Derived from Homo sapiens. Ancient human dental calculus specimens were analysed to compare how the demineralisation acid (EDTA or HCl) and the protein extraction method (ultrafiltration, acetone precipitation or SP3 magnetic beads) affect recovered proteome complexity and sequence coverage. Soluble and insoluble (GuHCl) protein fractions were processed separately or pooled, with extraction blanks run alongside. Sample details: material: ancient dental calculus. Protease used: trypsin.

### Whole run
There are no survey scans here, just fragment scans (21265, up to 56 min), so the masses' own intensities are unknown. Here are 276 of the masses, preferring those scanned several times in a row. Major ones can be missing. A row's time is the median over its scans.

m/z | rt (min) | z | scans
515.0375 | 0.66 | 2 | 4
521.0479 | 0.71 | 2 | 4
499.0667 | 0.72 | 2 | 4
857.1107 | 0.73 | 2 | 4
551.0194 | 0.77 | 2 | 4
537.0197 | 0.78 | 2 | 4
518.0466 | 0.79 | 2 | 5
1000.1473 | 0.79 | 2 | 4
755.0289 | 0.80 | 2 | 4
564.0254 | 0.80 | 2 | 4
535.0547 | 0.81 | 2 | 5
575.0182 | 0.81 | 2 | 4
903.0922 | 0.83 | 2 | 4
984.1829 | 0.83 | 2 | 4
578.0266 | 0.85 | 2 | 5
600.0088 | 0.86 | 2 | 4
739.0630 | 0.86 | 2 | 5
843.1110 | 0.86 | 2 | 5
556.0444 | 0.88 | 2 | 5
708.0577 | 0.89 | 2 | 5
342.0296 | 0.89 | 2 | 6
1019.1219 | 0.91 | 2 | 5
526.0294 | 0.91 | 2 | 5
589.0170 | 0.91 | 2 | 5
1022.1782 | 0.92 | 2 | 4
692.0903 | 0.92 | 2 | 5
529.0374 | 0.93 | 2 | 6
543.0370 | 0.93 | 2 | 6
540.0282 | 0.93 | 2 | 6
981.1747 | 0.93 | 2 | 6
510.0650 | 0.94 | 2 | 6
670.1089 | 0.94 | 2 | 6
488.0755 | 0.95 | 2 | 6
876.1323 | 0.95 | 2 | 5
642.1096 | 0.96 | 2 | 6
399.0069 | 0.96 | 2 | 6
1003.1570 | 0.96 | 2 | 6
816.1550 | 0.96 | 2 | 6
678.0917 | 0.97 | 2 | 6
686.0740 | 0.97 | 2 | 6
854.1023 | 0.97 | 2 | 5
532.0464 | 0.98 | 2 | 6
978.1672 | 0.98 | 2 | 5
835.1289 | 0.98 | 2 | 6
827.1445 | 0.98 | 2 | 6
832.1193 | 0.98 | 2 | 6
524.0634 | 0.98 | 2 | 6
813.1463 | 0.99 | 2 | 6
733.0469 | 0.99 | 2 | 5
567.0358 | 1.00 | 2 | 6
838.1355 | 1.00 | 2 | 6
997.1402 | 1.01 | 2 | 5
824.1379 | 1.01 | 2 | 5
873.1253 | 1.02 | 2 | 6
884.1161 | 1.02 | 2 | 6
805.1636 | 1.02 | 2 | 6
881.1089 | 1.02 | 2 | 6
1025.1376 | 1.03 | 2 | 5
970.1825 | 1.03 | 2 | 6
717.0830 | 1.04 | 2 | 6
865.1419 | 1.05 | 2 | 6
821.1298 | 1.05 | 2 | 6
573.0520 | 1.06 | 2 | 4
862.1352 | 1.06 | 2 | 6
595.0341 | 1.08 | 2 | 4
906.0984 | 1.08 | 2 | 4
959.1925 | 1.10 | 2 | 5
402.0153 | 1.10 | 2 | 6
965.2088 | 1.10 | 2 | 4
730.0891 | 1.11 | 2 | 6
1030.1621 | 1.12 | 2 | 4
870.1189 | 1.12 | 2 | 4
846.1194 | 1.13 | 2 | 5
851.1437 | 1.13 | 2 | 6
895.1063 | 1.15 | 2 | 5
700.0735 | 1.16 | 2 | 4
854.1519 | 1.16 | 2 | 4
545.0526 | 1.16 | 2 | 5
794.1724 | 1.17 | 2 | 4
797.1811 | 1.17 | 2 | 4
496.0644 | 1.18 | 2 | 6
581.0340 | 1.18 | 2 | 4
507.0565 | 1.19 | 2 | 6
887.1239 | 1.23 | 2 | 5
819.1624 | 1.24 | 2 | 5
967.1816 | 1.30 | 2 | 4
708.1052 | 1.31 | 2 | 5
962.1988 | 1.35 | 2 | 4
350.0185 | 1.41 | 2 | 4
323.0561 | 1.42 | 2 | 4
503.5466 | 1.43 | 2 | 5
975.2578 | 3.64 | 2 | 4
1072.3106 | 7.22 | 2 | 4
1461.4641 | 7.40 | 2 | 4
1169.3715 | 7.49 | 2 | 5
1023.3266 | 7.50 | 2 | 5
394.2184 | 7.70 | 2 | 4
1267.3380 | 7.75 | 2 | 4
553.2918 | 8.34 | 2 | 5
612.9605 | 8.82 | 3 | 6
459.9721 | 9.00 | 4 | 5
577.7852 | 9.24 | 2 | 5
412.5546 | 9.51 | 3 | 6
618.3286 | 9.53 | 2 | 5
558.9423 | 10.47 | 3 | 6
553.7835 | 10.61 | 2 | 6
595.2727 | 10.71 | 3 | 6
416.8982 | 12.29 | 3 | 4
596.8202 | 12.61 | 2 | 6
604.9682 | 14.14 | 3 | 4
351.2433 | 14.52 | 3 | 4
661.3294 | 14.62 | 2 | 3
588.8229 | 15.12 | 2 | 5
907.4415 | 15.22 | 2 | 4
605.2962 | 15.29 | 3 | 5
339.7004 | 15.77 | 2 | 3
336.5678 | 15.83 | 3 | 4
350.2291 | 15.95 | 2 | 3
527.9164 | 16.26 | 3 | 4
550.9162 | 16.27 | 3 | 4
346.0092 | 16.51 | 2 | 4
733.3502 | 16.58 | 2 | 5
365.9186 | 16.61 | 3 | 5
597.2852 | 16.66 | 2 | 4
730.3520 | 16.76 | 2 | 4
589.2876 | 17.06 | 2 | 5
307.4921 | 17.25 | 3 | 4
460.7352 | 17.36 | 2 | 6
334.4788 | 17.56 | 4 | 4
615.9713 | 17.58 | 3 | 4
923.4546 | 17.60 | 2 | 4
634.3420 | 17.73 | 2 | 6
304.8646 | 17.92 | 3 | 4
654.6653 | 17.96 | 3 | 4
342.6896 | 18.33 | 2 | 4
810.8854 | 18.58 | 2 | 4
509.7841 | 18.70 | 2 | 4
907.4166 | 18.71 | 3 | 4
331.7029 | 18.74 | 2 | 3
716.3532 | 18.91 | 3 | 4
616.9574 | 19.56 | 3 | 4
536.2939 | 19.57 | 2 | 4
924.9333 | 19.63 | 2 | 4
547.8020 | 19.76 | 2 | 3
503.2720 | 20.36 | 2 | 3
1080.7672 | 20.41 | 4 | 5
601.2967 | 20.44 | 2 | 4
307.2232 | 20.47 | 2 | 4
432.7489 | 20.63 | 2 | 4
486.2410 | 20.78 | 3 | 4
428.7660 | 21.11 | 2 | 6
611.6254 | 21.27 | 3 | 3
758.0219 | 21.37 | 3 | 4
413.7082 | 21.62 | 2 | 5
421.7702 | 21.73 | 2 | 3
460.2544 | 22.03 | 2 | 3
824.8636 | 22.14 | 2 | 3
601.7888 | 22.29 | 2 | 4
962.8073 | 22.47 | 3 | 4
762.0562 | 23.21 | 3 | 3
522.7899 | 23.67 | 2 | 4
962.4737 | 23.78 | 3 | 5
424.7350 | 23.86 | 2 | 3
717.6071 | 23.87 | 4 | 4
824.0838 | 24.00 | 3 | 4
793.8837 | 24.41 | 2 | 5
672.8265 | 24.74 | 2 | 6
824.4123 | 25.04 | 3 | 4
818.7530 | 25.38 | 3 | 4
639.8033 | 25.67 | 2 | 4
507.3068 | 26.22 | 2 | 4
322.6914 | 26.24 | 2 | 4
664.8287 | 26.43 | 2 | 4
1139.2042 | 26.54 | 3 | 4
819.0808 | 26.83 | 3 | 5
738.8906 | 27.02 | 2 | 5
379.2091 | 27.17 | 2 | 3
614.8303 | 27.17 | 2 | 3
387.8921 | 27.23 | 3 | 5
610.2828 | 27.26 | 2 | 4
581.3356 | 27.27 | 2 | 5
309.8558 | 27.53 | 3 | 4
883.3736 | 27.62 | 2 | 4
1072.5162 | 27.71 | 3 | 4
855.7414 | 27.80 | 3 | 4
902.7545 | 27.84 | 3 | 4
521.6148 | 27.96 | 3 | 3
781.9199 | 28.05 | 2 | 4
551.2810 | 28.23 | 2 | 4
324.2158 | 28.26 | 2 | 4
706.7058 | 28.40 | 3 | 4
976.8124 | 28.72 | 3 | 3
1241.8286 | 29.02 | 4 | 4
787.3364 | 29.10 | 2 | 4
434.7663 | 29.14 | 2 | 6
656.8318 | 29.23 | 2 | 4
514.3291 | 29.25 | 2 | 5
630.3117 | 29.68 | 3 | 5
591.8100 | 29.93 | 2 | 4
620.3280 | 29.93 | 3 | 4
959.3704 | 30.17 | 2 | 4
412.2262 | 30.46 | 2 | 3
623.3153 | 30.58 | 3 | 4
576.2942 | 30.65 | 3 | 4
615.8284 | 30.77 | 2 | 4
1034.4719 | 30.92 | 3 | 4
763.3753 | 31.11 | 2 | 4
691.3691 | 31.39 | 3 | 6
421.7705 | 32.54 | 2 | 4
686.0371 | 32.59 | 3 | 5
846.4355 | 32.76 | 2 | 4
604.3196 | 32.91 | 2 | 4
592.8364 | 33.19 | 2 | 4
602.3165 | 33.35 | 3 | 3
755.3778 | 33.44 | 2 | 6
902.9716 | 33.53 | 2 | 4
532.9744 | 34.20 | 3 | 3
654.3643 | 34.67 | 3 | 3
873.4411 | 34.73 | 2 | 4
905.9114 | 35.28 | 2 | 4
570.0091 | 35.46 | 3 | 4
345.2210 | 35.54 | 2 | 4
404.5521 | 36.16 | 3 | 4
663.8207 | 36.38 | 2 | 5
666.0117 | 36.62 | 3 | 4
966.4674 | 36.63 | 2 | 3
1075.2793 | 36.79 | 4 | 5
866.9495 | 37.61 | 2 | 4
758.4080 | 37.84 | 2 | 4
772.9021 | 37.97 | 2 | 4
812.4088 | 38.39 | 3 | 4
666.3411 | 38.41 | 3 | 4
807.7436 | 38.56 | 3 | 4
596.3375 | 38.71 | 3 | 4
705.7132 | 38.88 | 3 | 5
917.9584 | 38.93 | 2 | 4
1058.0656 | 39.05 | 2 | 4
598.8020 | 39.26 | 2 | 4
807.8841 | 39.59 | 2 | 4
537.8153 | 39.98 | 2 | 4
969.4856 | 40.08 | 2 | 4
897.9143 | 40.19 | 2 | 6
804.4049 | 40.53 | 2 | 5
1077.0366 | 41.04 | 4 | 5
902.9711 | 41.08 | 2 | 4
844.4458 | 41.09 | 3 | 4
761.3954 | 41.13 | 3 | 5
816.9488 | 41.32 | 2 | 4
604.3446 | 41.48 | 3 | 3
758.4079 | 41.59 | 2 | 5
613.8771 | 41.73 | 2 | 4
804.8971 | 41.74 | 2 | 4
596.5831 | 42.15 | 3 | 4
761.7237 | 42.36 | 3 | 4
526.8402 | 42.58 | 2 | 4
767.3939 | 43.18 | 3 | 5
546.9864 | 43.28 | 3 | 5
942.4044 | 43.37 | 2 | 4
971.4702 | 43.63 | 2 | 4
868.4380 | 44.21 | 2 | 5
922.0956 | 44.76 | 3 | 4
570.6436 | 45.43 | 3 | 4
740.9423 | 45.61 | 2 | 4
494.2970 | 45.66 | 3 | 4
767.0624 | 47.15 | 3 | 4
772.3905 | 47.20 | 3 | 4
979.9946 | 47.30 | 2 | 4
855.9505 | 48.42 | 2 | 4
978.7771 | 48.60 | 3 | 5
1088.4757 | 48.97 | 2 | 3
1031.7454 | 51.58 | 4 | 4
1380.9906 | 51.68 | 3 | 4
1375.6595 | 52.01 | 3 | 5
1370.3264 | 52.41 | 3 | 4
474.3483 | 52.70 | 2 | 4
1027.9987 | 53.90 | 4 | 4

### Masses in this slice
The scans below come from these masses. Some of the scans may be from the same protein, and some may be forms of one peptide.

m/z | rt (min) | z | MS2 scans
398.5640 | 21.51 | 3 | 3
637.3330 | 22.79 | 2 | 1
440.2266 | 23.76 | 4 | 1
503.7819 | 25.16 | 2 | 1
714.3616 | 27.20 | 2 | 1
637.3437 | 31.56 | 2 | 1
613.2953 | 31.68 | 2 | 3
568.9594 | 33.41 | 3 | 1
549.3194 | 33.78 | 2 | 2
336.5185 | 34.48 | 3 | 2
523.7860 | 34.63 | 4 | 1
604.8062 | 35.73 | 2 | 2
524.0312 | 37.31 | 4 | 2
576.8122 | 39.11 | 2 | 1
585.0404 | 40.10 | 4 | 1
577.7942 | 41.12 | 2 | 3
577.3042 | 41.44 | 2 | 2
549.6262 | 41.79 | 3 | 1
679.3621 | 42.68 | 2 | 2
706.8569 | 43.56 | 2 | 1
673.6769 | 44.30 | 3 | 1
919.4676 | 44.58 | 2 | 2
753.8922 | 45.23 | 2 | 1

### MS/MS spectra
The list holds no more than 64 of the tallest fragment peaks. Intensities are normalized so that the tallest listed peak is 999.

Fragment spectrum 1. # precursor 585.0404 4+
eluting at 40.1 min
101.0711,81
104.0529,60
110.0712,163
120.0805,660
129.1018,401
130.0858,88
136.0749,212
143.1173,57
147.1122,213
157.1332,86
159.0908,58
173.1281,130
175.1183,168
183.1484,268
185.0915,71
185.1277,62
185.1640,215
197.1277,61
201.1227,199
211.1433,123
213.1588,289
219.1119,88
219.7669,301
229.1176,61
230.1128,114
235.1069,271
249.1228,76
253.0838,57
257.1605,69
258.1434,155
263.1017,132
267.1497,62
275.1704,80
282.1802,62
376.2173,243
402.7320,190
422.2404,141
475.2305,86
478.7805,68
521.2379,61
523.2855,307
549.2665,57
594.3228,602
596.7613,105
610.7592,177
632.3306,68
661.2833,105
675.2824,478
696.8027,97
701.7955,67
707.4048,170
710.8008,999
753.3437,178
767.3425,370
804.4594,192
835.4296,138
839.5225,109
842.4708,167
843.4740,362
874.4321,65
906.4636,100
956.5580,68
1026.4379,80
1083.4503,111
ID: KGDTFSC(+57.02)MVGHEALPLAFTQK
Chance of being right: 99%
Source protein: Immunoglobulin heavy constant alpha 1 (IGHA1, P01876)
Marked peaks:
imm Q: 101.07
imm M: 104.05
imm H: 110.07
imm F: 120.08
y1-H2O: 129.10
y1-NH3: 130.09
y1: 147.11
internal AL-CO: 157.13
internal LP-CO: 183.15
internal AL: 185.13
internal LP: 211.14
internal AF: 219.11
internal TQ: 230.11
internal FS: 235.11
internal TF: 249.12
y2-H2O: 257.16
y2-NH3: 258.14
y2: 275.17
internal ALP: 282.18
y3: 376.22
y7++: 402.73
y4: 523.29
b5: 549.27
y5: 594.32
b11++: 610.76
b12++: 675.28
b13-H2O++: 701.80
y6: 707.40
b13++: 710.80
b14++: 767.34
y7: 804.46
b9: 1026.44
b10: 1083.45

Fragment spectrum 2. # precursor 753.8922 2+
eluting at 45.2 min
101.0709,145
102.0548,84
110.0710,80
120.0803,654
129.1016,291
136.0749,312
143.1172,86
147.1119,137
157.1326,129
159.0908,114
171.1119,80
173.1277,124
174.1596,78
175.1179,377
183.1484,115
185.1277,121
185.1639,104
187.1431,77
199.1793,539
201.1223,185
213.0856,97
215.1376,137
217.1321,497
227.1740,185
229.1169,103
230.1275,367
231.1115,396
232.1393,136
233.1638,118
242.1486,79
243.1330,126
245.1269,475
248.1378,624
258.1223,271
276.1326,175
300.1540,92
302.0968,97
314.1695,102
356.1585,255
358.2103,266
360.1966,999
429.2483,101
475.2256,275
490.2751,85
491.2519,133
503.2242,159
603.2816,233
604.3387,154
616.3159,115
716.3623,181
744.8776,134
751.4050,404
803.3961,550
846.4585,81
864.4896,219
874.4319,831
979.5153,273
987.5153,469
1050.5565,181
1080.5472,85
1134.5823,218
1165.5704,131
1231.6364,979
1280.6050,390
ID: QFPFLASIQN(+0.98)QGR
Chance of being right: 95%
Source protein: Azurocidin (AZU1, P20160)
Marked peaks:
a1: 101.07
imm F: 120.08
internal LA-CO: 157.13
internal SI-CO: 173.13
y1: 175.12
internal LA: 185.13
internal SI: 201.12
internal FP-CO: 217.13
y2: 232.14
internal IQ: 242.15
internal FP: 245.13
a2: 248.14
b2-H2O: 258.12
b2: 276.13
b3-NH3: 356.16
internal PFL: 358.21
y3: 360.20
internal PFLA: 429.25
y4: 475.23
b4-NH3: 503.22
y5: 603.28
y11++: 616.32
y6: 716.36
precursor-H2O++: 744.88
y7: 803.40
y8: 874.43
y9: 987.52
y10: 1134.58
y11: 1231.64

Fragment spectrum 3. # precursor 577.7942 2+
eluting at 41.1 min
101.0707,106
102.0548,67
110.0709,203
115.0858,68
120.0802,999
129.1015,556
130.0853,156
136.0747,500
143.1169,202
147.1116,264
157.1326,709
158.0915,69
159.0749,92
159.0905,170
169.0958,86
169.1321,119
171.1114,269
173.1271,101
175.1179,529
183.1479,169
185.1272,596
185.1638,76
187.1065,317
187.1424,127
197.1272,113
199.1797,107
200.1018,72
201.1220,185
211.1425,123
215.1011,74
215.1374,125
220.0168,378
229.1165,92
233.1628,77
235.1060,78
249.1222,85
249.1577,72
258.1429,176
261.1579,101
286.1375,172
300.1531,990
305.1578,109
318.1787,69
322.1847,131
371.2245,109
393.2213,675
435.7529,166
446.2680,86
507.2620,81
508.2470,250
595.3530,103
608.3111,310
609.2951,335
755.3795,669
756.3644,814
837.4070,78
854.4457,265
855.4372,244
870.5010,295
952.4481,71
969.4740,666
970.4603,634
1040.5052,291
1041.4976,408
ID: IAN(+0.98)VFTN(+0.98)AFR
Chance of being right: 98%
Source protein: Myeloperoxidase (MPO, P05164)
Marked peaks:
imm F: 120.08
a2: 157.13
y1-NH3: 158.09
y1: 175.12
b2: 185.13
internal N(+0.98)V-CO: 187.11
internal N(+0.98)V: 215.10
internal FT: 249.12
internal AN(+0.98)V: 286.14
b3: 300.15
y2-NH3: 305.16
y2: 322.18
y3: 393.22
y4: 508.25
y5: 609.30
y6: 756.36
y7: 855.44
y8-H2O: 952.45
y8: 970.46
y9: 1041.50

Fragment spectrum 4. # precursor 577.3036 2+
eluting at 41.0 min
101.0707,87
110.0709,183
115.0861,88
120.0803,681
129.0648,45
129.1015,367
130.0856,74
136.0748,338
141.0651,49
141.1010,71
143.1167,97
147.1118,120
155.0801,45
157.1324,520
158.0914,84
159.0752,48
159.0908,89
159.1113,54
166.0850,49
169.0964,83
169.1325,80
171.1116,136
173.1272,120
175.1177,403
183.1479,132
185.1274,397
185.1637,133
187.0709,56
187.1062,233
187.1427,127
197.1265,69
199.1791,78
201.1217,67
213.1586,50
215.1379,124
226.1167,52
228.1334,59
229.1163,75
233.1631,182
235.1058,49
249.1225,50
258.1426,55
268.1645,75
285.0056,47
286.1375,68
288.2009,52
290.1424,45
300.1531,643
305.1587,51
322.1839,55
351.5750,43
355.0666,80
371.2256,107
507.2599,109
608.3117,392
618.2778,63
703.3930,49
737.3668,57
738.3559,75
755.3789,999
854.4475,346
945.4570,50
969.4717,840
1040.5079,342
Against scan 3, this peptide measures about 0.98 Da lighter. Recurring here: that scan's b2, b3, y1 and y2. Moved by the same mass: that scan's y4 to 507.26, y5 to 608.31, y6 to 755.38, y7 to 854.45, y8 to 969.47.
ID: IAN(+0.98)VFTNAFR
Chance of being right: 99%
Source protein: Myeloperoxidase (MPO, P05164)
Marked peaks:
imm F: 120.08
a2: 157.13
y1-NH3: 158.09
internal AN(+0.98)-CO: 159.08
y1: 175.12
b2: 185.13
internal AN(+0.98): 187.07
internal FT: 249.12
internal AN(+0.98)V: 286.14
b3: 300.15
y2-NH3: 305.16
y2: 322.18
y4: 507.26
y5: 608.31
y6-H2O: 737.37
y6-NH3: 738.36
y6: 755.38
y7: 854.45
y8: 969.47
y9: 1040.51

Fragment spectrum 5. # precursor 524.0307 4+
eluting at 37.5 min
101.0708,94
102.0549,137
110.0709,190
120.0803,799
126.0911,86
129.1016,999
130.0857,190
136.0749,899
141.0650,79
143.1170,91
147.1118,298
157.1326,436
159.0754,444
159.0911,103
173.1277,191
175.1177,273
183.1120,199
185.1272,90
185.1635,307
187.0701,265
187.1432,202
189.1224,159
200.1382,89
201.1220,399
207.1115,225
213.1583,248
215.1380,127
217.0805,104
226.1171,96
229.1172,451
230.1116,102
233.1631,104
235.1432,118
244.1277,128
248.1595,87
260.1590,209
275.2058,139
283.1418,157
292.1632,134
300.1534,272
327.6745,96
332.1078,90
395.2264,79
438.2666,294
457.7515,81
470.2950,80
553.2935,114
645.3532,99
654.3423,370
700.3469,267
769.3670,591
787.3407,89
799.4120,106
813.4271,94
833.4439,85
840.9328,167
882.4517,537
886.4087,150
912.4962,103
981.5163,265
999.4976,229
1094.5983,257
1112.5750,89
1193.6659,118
ID: IDALN(+0.98)EN(+0.98)KVLVLDTDYKK
Chance of being right: 95%
Source protein: Beta-lactoglobulin (LGB, P02754, Bos taurus), a common contaminant
Marked peaks:
imm E: 102.05
y1-H2O: 129.10
y1-NH3: 130.09
imm Y: 136.07
y1: 147.11
internal AL-CO: 157.13
internal DA-CO: 159.08
internal AL: 185.13
internal VL-CO: 185.16
internal DA: 187.07
a2: 201.12
internal VL: 213.16
internal DT: 217.08
b2: 229.12
internal N(+0.98)K: 244.13
y2: 275.21
internal YK: 292.16
b3: 300.15
y5++: 327.67
internal DTD: 332.11
b4-H2O: 395.23
y3: 438.27
y4: 553.29
y5: 654.34
y6: 769.37
y14++: 840.93
y7: 882.45
y8: 981.52
b9: 999.50
y9: 1094.60
b10: 1112.58
y10: 1193.67

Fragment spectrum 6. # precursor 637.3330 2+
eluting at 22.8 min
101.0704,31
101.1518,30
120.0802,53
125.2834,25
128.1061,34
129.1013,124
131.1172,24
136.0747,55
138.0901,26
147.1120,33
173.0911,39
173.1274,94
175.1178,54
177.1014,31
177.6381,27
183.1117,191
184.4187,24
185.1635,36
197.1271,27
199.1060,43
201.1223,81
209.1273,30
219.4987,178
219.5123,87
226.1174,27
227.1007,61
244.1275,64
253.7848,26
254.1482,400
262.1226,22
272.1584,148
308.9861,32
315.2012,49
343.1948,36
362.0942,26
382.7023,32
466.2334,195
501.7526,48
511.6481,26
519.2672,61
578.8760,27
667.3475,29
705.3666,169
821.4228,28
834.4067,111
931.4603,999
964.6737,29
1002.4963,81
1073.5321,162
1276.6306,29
ID: VTAAPQ(+0.98)SVC(+57.02)ALR
Chance of being right: 99%
Source protein: Alpha-2-macroglobulin (A2M, P01023)
Marked peaks:
internal TA: 173.09
a2: 173.13
y1: 175.12
b2-H2O: 183.11
internal PQ(+0.98)-CO: 199.11
b2: 201.12
internal TAA-H2O: 226.12
internal PQ(+0.98): 227.10
internal TAA: 244.13
b3-H2O: 254.15
b3: 272.16
a4: 315.20
b4: 343.19
y8++: 466.23
y9++: 501.75
y4: 519.27
y6: 705.37
y7: 834.41
y8: 931.46
y9: 1002.50
y10: 1073.53

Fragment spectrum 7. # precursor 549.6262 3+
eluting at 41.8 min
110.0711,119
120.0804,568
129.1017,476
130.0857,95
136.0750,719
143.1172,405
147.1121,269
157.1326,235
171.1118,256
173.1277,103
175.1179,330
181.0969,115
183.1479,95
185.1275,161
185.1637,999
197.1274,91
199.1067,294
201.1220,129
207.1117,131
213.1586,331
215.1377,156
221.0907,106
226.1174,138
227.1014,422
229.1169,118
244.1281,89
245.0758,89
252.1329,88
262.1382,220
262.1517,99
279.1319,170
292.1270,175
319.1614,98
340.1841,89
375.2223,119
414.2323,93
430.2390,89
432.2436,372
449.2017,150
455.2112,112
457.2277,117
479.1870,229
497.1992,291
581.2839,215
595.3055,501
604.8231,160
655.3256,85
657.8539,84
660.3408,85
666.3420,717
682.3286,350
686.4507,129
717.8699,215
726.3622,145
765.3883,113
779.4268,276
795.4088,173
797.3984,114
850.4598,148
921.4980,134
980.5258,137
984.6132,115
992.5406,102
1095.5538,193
ID: VIN(+0.98)EPTAAALAYGLDK
Chance of being right: 98%
Source protein: Stress-70 protein, mitochondrial (HSPA9, P38646)
Marked peaks:
y1-H2O: 129.10
y1-NH3: 130.09
imm Y: 136.08
internal GL-CO: 143.12
y1: 147.11
internal AL-CO: 157.13
internal GL: 171.11
internal PT-H2O: 181.10
internal AL: 185.13
a2: 185.16
internal PT: 199.11
internal IN(+0.98)-CO: 201.12
b2: 213.16
internal YG: 221.09
internal EP: 227.10
internal IN(+0.98): 229.12
y2-H2O: 244.13
internal N(+0.98)E: 245.08
y2: 262.14
internal AYG: 292.13
y3: 375.22
y4-H2O: 414.23
y4: 432.24
internal YGLD: 449.20
internal IN(+0.98)EP: 455.21
b4: 457.23
y5: 595.31
b6: 655.33
y13++: 660.34
y6: 666.34
b7: 726.36
y15-H2O++: 765.39
y7: 779.43
b8: 797.40
y8: 850.46
y9: 921.50
y10: 992.54

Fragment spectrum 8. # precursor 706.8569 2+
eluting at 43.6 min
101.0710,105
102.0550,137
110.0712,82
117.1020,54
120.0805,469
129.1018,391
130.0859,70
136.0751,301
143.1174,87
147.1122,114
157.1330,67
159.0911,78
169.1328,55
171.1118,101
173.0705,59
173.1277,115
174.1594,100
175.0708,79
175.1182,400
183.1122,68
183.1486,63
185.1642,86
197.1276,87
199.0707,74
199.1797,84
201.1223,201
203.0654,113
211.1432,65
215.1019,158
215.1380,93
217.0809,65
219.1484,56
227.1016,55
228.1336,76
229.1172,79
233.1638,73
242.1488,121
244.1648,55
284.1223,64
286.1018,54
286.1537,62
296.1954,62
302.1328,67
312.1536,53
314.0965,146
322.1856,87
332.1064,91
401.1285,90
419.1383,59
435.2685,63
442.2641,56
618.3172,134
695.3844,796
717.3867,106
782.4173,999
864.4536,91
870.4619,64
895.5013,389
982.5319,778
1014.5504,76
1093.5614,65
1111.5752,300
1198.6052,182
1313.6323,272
ID: VN(+0.98)SQ(+0.98)SLSPYLFR
Chance of being right: 99%
Source protein: Secreted phosphoprotein 24 (SPP2, Q13103)
Marked peaks:
imm F: 120.08
imm Y: 136.08
internal SL-CO: 173.13
internal N(+0.98)S-CO: 175.07
y1: 175.12
internal SL-H2O: 183.11
internal SQ(+0.98)-H2O: 199.07
internal SL: 201.12
internal N(+0.98)S: 203.07
b2: 215.10
internal SQ(+0.98): 217.08
b3-H2O: 284.12
b3: 302.13
internal N(+0.98)SQ(+0.98)-H2O: 314.10
y2: 322.19
internal N(+0.98)SQ(+0.98): 332.11
internal N(+0.98)SQ(+0.98)S: 419.14
y3: 435.27
y5: 695.38
y6: 782.42
y7: 895.50
y8: 982.53
y9-H2O: 1093.56
y9: 1111.58
y10: 1198.61
y11: 1313.63

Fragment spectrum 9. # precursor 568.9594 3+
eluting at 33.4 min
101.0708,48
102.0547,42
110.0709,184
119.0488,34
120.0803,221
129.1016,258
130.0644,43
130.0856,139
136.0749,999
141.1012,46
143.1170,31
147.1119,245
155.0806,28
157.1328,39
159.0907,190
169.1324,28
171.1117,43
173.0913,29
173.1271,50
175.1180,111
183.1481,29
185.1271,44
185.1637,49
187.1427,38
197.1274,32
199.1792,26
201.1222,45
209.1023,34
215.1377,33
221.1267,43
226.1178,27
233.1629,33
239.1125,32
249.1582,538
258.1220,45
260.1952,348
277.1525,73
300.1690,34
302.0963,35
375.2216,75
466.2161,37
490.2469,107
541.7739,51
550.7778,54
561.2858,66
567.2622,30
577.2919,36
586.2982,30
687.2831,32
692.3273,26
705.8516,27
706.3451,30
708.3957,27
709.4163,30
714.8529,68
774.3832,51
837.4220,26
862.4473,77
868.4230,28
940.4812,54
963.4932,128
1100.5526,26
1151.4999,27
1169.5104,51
ID: YLWAAHTSTLADN(+0.98)IK
Chance of being right: 99%
Source protein: Protein LEG1 homolog (LEG1, Q6P5S2)
Marked peaks:
imm H: 110.07
y1-H2O: 129.10
y1-NH3: 130.09
imm Y: 136.07
y1: 147.11
internal LA-CO: 157.13
imm W: 159.09
internal LA: 185.13
internal TL-CO: 187.14
internal TL-H2O: 197.13
internal AH: 209.10
internal TL: 215.14
internal HT: 239.11
a2: 249.16
internal WA: 258.12
y2: 260.20
b2: 277.15
internal LW: 300.17
internal ADN(+0.98): 302.10
y3: 375.22
internal WAAH: 466.22
y4: 490.25
y10-H2O++: 541.77
y10++: 550.78
y5: 561.29
y11-H2O++: 577.29
y11++: 586.30
y13-H2O++: 705.85
y13-NH3++: 706.35
y13++: 714.85
y8: 862.45
y9: 963.49
y10: 1100.55

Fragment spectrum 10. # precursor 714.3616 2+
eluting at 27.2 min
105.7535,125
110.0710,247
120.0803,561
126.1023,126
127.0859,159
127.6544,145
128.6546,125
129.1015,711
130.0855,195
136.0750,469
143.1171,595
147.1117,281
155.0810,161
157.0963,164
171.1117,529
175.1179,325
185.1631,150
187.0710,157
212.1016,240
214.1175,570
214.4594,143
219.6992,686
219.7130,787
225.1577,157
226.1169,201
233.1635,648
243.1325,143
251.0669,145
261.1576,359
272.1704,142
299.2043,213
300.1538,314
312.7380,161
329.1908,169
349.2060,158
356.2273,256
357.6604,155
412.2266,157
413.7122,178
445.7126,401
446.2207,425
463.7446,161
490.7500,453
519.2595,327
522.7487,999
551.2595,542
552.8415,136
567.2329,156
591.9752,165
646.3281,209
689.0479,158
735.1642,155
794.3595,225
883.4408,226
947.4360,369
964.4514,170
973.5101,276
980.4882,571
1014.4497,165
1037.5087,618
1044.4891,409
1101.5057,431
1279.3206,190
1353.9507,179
ID: GVGLGPGPM(+15.99)GLM(+15.99)GPR
Chance of being right: 60%
Next best: GVGLGPGP(+15.99)MGLM(+15.99)GPR, 10%
Too few site-determining ions to place the modification firmly.
Source protein: Collagen alpha-2(I) chain (COL1A2, P08123), if the peptide is right
Marked peaks for the leading candidate:
a2: 129.10
b2: 157.10
y1: 175.12
internal GPG: 212.10
b3: 214.12
y2: 272.17
y3: 329.19
y4-CH4SO: 412.23
y8-CH4SO++: 413.71
y8++: 445.71
y10-CH4SO++: 490.75
y11-CH4SO++: 519.26
y10++: 522.75
y11++: 551.26
y6: 646.33
y9-CH4SO: 883.44
y9: 947.44
y10-CH4SO: 980.49
y11-CH4SO: 1037.51
y10: 1044.49
y11: 1101.51

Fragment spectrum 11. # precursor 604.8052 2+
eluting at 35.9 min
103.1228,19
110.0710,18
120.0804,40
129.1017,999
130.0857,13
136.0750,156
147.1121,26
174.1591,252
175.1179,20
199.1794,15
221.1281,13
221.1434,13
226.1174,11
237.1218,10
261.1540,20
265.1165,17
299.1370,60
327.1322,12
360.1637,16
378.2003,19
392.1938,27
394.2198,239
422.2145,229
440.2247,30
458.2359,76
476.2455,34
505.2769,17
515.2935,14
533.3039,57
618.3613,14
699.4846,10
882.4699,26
ID: YYTYLIMNK
Chance of being right: 90%
Source protein: Complement C3 (C3, P01024)
Marked peaks:
y1-H2O: 129.10
y1-NH3: 130.09
imm Y: 136.08
y1: 147.11
y2: 261.15
a2: 299.14
b2: 327.13
y3: 392.19
y4: 505.28
y5: 618.36
y7: 882.47

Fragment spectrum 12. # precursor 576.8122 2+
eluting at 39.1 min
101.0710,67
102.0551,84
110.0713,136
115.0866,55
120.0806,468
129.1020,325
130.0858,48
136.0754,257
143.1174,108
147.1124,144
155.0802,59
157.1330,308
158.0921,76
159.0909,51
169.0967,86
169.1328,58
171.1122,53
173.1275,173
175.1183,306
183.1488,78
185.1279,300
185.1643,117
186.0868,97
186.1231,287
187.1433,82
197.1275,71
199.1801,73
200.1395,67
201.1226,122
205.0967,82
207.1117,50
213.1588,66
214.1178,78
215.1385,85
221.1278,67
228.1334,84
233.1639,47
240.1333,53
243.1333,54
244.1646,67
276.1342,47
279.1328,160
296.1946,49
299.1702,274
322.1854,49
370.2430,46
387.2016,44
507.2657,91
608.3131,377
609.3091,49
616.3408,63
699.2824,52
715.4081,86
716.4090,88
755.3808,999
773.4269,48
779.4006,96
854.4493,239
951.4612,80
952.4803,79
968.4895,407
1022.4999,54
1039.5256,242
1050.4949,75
Against scan 4, the neutral mass is about 0.98 Da lighter. Shared peaks include scan 4's b2, y1, y2, y4, y5, y6 and y7. Shifted by that mass: scan 4's b3 to 299.17, y8 to 968.49, y9 to 1039.53.
ID: IANVFTNAFR
Chance of being right: 99%
Source protein: Myeloperoxidase (MPO, P05164)
Marked peaks:
imm F: 120.08
a2: 157.13
y1-NH3: 158.09
y1: 175.12
b2: 185.13
internal AN: 186.09
internal NV-CO: 186.12
internal NV: 214.12
b3: 299.17
y2: 322.19
y4: 507.27
y5: 608.31
y6: 755.38
y7: 854.45
y8-NH3: 951.46
y8: 968.49
y9-NH3: 1022.50
y9: 1039.53

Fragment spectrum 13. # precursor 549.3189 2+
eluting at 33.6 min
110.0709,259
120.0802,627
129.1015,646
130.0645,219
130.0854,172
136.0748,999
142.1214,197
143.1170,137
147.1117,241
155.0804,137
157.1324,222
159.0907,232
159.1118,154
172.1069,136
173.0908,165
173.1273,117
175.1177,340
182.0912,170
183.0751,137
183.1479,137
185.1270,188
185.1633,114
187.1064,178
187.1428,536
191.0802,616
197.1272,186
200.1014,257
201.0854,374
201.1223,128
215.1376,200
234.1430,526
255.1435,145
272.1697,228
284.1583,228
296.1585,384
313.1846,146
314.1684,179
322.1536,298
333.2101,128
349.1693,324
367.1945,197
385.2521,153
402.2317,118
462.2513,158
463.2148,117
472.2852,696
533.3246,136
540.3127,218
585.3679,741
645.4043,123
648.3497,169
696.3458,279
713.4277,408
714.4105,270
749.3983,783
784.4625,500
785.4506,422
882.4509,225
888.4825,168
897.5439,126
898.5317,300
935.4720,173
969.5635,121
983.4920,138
ID: Q(+0.98)ALAQISLPR
Chance of being right: 60%
Next best: QALAQ(+0.98)ISLPR, 35%
Too few site-determining ions to place the modification firmly.
Source protein: Myeloperoxidase (MPO, P05164)
Marked peaks for the leading candidate:
a2: 173.09
y1: 175.12
b2-H2O: 183.08
b2: 201.09
y2-NH3: 255.14
y2: 272.17
b3-H2O: 296.16
internal LAQ: 313.18
b3: 314.17
b4-H2O: 367.19
y3: 385.25
y4: 472.29
precursor-H2O++: 540.31
y5: 585.37
b7-NH3: 696.35
y6: 713.43
y7: 784.46
y8: 897.54

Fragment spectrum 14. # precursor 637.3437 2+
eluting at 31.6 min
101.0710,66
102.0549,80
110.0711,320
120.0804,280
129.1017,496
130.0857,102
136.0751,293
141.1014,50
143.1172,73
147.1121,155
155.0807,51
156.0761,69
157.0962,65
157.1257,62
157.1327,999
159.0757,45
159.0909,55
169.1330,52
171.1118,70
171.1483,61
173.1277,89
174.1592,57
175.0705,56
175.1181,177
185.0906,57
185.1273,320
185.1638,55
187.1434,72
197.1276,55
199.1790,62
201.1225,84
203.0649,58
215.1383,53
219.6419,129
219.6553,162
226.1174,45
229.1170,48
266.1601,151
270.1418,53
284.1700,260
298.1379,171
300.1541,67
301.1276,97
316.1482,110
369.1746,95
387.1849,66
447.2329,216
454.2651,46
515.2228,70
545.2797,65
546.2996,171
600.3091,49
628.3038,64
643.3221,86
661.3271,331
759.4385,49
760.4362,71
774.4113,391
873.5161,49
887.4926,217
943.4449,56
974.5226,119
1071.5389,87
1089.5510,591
ID: ALN(+0.98)SIIDVYHK
Chance of being right: 99%
Source protein: Protein S100-A8 (S100A8, P05109)
Marked peaks:
imm H: 110.07
y1-H2O: 129.10
y1-NH3: 130.09
imm Y: 136.08
y1: 147.11
a2: 157.13
internal SI-CO: 173.13
internal N(+0.98)S-CO: 175.07
b2: 185.13
internal SI: 201.12
internal N(+0.98)S: 203.06
internal LN(+0.98): 229.12
y2-H2O: 266.16
y2: 284.17
internal LN(+0.98)S-H2O: 298.14
b3: 300.15
internal YH: 301.13
internal LN(+0.98)S: 316.15
b4-H2O: 369.17
b4: 387.18
y3: 447.23
internal DVYH: 515.22
y9++: 545.28
y4: 546.30
y5-H2O: 643.32
y5: 661.33
y6: 774.41
y7: 887.49
y8: 974.52
y9-H2O: 1071.54
y9: 1089.55

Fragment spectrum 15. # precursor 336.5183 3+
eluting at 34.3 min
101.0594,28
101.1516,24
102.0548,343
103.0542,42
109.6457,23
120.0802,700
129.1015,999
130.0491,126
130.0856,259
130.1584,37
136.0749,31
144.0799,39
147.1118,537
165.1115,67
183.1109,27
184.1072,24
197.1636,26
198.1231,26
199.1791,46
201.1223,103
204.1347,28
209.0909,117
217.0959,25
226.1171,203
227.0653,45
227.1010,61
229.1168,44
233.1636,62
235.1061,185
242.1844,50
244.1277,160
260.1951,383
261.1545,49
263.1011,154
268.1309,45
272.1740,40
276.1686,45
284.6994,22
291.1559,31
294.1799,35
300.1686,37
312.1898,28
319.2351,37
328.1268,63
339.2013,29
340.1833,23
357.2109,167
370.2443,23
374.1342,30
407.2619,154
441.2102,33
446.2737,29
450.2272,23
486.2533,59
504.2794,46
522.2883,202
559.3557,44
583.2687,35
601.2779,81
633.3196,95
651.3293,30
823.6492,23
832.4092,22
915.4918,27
ID: KDLQ(+0.98)N(+0.98)FLK
Chance of being right: 99%
Source protein: Protein S100-A9 (S100A9, P06702)
Marked peaks:
imm F: 120.08
y1-H2O: 129.10
y1-NH3: 130.09
y1: 147.11
internal DL-CO: 201.12
y3++: 204.13
b2-H2O: 226.12
b2-NH3: 227.10
internal DL: 229.12
internal N(+0.98)F-CO: 235.11
y2-H2O: 242.18
b2: 244.13
y2: 260.20
internal N(+0.98)F: 263.10
b3-H2O: 339.20
b3-NH3: 340.18
b3: 357.21
y3: 407.26
b4: 486.25
y4-H2O: 504.28
y4: 522.29
b5-H2O: 583.27
b5: 601.28
y5: 651.33

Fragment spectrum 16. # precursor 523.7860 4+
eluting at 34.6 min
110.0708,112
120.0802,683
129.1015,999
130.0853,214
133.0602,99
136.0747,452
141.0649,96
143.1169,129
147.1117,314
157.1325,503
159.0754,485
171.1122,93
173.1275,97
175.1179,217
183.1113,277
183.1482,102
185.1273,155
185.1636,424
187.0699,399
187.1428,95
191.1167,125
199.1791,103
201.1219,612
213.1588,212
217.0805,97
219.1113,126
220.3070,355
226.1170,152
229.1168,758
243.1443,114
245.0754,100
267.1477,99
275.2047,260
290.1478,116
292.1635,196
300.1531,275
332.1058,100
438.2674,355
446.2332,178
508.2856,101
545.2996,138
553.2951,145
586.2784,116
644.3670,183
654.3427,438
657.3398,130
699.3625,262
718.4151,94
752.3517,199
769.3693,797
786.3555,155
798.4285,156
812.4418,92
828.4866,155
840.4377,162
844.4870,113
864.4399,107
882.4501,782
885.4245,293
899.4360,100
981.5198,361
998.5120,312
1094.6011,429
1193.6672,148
Compared with scan 5, the neutral mass is about 0.98 Da lighter. Shared peaks include scan 5's y3, y4, y5, y6, y7, y8, y9 and y10. Shifted by that mass, divided by the ion's charge: that scan's b9 to 998.51, y14++ to 840.44.
ID: IDALN(+0.98)ENKVLVLDTDYKK
Chance of being right: 65%
Next best: IDALNEN(+0.98)KVLVLDTDYKK, 30%
Too few site-determining ions to place the modification firmly.
Source protein: Beta-lactoglobulin (LGB, P02754, Bos taurus), a common contaminant
Marked peaks for the leading candidate:
y1-H2O: 129.10
y1-NH3: 130.09
imm Y: 136.07
y1: 147.11
internal AL-CO: 157.13
internal DA-CO: 159.08
internal AL: 185.13
internal VL-CO: 185.16
internal DA: 187.07
a2: 201.12
internal VL: 213.16
internal DT: 217.08
b2: 229.12
internal NK: 243.14
internal N(+0.98)E: 245.08
y2: 275.20
internal YK: 292.16
b3: 300.15
internal DTD: 332.11
y3: 438.27
y4: 553.30
y5: 654.34
y12++: 718.42
y6: 769.37
y14++: 840.44
y7-H2O: 864.44
y7: 882.45
b8: 899.44
y8: 981.52
b9: 998.51
y9: 1094.60
y10: 1193.67

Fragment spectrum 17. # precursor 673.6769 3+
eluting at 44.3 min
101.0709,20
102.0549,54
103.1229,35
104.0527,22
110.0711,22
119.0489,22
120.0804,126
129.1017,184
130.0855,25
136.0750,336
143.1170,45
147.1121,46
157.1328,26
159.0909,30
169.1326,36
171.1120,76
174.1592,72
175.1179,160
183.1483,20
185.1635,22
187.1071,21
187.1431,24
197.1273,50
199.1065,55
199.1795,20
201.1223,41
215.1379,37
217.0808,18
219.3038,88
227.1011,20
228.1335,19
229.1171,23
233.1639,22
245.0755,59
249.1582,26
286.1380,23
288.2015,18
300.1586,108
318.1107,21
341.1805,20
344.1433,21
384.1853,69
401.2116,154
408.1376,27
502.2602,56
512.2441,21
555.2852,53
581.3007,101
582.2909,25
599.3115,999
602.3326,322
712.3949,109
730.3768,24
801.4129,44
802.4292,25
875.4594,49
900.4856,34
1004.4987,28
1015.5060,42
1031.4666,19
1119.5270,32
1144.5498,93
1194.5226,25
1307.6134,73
ID: no reliable match

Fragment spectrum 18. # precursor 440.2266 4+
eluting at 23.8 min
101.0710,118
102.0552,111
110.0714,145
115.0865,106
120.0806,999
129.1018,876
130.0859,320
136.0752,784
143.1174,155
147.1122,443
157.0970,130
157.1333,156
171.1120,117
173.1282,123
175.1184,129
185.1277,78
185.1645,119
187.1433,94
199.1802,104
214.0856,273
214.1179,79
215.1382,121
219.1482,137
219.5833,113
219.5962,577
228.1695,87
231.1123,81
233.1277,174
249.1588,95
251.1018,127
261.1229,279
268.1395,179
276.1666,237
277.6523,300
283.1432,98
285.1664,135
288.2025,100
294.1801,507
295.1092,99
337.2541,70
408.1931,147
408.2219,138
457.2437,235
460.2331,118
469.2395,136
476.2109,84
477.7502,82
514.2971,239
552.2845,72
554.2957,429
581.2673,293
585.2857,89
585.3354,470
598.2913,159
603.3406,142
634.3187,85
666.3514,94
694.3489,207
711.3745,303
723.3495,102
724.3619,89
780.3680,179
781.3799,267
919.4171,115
ID: QRPSEIKDYSPYFK
Chance of being right: 85%
Source protein: Keratin, type I cytoskeletal 16 (KRT16, P08779) (or a close relative), a common contaminant
Marked peaks:
a1: 101.07
imm E: 102.06
imm F: 120.08
y1-H2O: 129.10
y1-NH3: 130.09
imm Y: 136.08
y1: 147.11
internal PY-CO: 233.13
internal YS: 251.10
internal PY: 261.12
b2-NH3: 268.14
y4++: 277.65
b2: 285.17
y2: 294.18
internal PYF: 408.19
y3: 457.24
b8-NH3++: 469.24
b8++: 477.75
y4: 554.30
b5-NH3: 581.27
b5: 598.29
b6-NH3: 694.35
b6: 711.37
y7: 919.42

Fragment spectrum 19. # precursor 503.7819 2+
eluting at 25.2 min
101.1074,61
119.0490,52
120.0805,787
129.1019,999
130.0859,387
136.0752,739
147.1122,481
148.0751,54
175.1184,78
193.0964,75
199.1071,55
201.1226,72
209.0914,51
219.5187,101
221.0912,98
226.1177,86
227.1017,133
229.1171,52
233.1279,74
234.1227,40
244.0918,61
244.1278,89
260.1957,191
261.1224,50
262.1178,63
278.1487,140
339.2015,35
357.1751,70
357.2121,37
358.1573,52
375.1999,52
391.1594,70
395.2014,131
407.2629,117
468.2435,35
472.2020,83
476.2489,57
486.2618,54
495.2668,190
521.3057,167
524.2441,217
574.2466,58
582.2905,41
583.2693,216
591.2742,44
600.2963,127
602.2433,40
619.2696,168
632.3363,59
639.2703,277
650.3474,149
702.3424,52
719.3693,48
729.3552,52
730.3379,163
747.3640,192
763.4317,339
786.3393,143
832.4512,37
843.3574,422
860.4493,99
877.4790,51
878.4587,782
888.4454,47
Compared with scan 15, the neutral mass is about 0.98 Da lighter. Shared peaks include that scan's b2, b3, y1, y2 and y3. Moved by the same mass: that scan's b5 to 600.30, y4 to 521.31, y5 to 650.35.
ID: KDLQ(+0.98)NFLK
Chance of being right: 95%
Source protein: Protein S100-A9 (S100A9, P06702)
Marked peaks:
a1: 101.11
imm F: 120.08
y1-H2O: 129.10
y1-NH3: 130.09
y1: 147.11
internal DL-CO: 201.12
b2-H2O: 226.12
b2-NH3: 227.10
internal DL: 229.12
internal NF-CO: 234.12
internal Q(+0.98)N: 244.09
b2: 244.13
y2: 260.20
internal NF: 262.12
b3-H2O: 339.20
internal LQ(+0.98)N: 357.18
b3: 357.21
internal DLQ(+0.98): 358.16
internal NFL: 375.20
internal Q(+0.98)NF: 391.16
y3: 407.26
b4-H2O: 468.24
internal DLQ(+0.98)N: 472.20
precursor-NH3++: 495.27
y4: 521.31
b5-H2O: 582.29
b5-NH3: 583.27
b5: 600.30
y5: 650.35
a6: 719.37
b6-H2O: 729.36
b6-NH3: 730.34
b6: 747.36
y6: 763.43
a7: 832.45
b7: 860.45
y7: 878.46

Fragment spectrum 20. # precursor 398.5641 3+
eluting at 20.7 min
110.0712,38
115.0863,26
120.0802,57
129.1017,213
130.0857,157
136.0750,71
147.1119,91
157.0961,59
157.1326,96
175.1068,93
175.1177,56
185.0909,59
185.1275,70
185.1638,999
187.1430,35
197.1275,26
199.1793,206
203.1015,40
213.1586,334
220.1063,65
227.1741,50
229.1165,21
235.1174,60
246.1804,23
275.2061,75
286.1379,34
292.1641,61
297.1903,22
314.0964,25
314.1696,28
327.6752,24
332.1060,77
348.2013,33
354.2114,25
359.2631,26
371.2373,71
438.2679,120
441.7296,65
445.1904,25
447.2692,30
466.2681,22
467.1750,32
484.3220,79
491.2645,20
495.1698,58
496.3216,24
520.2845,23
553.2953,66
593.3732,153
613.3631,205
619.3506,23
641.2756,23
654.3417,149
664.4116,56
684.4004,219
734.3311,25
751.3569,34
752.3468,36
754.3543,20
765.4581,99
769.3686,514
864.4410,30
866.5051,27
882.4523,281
Against scan 5, the neutral mass is about 899.42 Da lighter. Recurring here: that scan's y1, y2, y3, y4, y5, y5++, y6 and y7. Shifted by that mass: that scan's b10 to 213.16 (b2 here).
ID: VLVLDTDYKK
Chance of being right: 99%
Source protein: Beta-lactoglobulin (LGB, P02754, Bos taurus), a common contaminant
Marked peaks:
y1-H2O: 129.10
y1-NH3: 130.09
imm Y: 136.08
y1: 147.11
a2: 185.16
b2: 213.16
internal LD: 229.12
y2: 275.21
internal YK: 292.16
internal DTD-H2O: 314.10
y5++: 327.68
internal DTD: 332.11
y3: 438.27
y7++: 441.73
internal LDTD: 445.19
y8++: 491.26
internal DTDY: 495.17
y4: 553.30
y5: 654.34
y6-H2O: 751.36
y6-NH3: 752.35
y6: 769.37
y7-H2O: 864.44
y7: 882.45

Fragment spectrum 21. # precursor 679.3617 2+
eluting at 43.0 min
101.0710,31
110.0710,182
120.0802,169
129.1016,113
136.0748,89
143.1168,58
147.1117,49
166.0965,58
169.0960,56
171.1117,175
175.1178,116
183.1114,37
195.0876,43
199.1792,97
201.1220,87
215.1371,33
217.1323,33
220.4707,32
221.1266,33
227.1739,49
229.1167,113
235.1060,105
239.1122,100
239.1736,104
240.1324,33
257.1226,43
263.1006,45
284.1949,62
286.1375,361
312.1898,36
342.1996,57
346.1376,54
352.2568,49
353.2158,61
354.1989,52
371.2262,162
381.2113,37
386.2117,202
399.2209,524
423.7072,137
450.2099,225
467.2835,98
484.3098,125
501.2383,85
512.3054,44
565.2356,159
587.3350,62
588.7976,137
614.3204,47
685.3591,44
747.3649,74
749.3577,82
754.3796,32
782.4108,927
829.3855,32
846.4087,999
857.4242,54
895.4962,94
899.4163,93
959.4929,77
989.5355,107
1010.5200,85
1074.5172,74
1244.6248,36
ID: IGLDLPALN(+0.98)M(+15.99)QR
Chance of being right: 98%
Source protein: Myeloperoxidase (MPO, P05164)
Marked peaks:
imm Q: 101.07
a2: 143.12
b2: 171.11
y1: 175.12
b3: 284.19
internal GLD: 286.14
internal LDL: 342.20
a4: 371.23
b4-H2O: 381.21
y3-CH4SO: 386.21
b4: 399.22
y7++: 423.71
y3: 450.21
a5: 484.31
y4-CH4SO: 501.24
b5: 512.31
y4: 565.24
y5-CH4SO: 614.32
y6-CH4SO: 685.36
y6: 749.36
y7-CH4SO: 782.41
y7-NH3: 829.39
y7: 846.41
y8-CH4SO: 895.50
y8: 959.49
y9-CH4SO: 1010.52
y9: 1074.52
y11: 1244.62

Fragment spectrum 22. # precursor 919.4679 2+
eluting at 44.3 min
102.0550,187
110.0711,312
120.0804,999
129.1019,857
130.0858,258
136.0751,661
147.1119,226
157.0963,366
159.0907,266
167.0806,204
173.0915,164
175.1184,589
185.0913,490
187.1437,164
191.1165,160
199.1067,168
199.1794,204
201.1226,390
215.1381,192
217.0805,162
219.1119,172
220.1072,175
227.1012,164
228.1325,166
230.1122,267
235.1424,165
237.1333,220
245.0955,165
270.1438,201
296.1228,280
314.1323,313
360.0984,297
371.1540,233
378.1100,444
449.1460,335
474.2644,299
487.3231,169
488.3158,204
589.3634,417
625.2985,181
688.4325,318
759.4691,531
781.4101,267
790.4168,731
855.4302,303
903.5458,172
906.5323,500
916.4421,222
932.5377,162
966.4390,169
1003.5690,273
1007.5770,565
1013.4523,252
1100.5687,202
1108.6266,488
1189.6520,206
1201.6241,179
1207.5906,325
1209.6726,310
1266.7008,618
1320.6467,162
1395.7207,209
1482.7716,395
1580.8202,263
ID: QEPSQ(+0.98)GTTTFAVTSILR selected as M+1
Chance of being right: 50%
Next best: Q(+0.98)EPSQ(+0.98)GTTTFAVTSILR, 40%
Either deamidation, or the instrument picked a heavier isotope.
Source protein: Immunoglobulin heavy constant alpha 1 (IGHA1, P01876)
Marked peaks for the leading candidate:
imm E: 102.06
imm F: 120.08
y1: 175.12
a2: 230.11
internal EPS-H2O: 296.12
internal EPS: 314.13
internal PSQ(+0.98)G: 371.15
y4: 488.32
y5: 589.36
y6: 688.43
y7: 759.47
y15-H2O++: 781.41
y15++: 790.42
y8: 906.53
y9: 1007.58
y10: 1108.63
y11: 1209.67
y12: 1266.70
y13: 1395.72
y14: 1482.77

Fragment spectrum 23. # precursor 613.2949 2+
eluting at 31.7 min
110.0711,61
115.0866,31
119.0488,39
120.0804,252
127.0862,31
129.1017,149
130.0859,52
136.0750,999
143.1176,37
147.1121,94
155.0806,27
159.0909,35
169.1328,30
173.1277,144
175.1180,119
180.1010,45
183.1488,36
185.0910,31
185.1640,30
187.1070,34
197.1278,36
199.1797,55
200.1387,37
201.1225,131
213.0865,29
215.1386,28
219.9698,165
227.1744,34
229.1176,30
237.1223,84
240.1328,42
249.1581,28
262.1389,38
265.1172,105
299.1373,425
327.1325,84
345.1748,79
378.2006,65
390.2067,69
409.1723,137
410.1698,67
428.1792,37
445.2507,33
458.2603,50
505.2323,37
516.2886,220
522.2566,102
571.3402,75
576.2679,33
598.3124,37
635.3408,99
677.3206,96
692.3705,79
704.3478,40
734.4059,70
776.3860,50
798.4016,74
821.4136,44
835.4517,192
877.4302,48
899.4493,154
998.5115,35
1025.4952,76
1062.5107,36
Relative to scan 11, the neutral mass is about 16.98 Da heavier. The peaks in common include scan 11's b2 and y1. Moved by the same mass: that scan's y3 to 409.17, y4 to 522.26, y5 to 635.34, y7 to 899.45.
ID: YYTYLIM(+15.99)N(+0.98)K
Chance of being right: 99%
Source protein: Complement C3 (C3, P01024)
Marked peaks:
y1-H2O: 129.10
y1-NH3: 130.09
imm Y: 136.08
y1: 147.11
internal LI-CO: 199.18
internal LI: 227.17
internal YT-CO: 237.12
y2: 262.14
internal YT: 265.12
a2: 299.14
b2: 327.13
y3-CH4SO: 345.17
internal TYL: 378.20
y3: 409.17
b3-H2O: 410.17
b3: 428.18
y4-CH4SO: 458.26
y4-NH3: 505.23
y4: 522.26
y5-CH4SO: 571.34
y5: 635.34
y6-CH4SO: 734.41
y6: 798.40
y7-CH4SO: 835.45
y7: 899.45
y8-CH4SO: 998.51
y8: 1062.51

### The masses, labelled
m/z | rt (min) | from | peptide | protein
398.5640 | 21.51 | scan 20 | VLVLDTDYKK | LGB of Bos taurus, a contaminant
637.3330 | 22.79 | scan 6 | VTAAPQ(+0.98)SVC(+57.02)ALR | A2M
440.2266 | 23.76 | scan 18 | QRPSEIKDYSPYFK | KRT16 (or a close relative), a contaminant
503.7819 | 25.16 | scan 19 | KDLQ(+0.98)NFLK | S100A9
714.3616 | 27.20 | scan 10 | GVGLGPGPM(+15.99)GLM(+15.99)GPR (uncertain) | COL1A2, if the peptide is right
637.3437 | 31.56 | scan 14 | ALN(+0.98)SIIDVYHK | S100A8
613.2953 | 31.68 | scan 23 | YYTYLIM(+15.99)N(+0.98)K | C3
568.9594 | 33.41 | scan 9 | YLWAAHTSTLADN(+0.98)IK | LEG1
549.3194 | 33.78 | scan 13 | Q(+0.98)ALAQISLPR (site uncertain) | MPO
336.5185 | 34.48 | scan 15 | KDLQ(+0.98)N(+0.98)FLK | S100A9
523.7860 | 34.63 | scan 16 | IDALN(+0.98)ENKVLVLDTDYKK (site uncertain) | LGB of Bos taurus, a contaminant
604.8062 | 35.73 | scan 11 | YYTYLIMNK | C3
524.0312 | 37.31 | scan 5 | IDALN(+0.98)EN(+0.98)KVLVLDTDYKK | LGB of Bos taurus, a contaminant
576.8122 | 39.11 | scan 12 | IANVFTNAFR | MPO
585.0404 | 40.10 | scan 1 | KGDTFSC(+57.02)MVGHEALPLAFTQK | IGHA1
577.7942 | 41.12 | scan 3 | IAN(+0.98)VFTN(+0.98)AFR | MPO
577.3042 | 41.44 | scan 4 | IAN(+0.98)VFTNAFR | MPO
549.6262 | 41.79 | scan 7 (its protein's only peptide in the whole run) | VIN(+0.98)EPTAAALAYGLDK | HSPA9 (rests on one peptide)
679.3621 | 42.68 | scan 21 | IGLDLPALN(+0.98)M(+15.99)QR | MPO
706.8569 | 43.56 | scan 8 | VN(+0.98)SQ(+0.98)SLSPYLFR | SPP2
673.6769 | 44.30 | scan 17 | unknown | -
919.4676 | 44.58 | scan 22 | QEPSQ(+0.98)GTTTFAVTSILR selected as M+1 (uncertain) | IGHA1
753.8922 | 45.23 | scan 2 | QFPFLASIQN(+0.98)QGR | AZU1

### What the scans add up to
- Scans 1 and 22: 2 peptides of Immunoglobulin heavy constant alpha 1 (IGHA1, P01876). These scans cover residues 283-299 and 307-327 of its 398 residues.
- Scans 3, 4, 12, 13 and 21: 3 peptides of Myeloperoxidase (MPO, P05164). These scans cover residues 490-499, 579-590 and 692-701 of its 745 residues.
- Scans 5, 16 and 20: 2 peptides of Beta-lactoglobulin (LGB, P02754, Bos taurus), a common contaminant. These scans cover residues 100-117 of its 178 residues.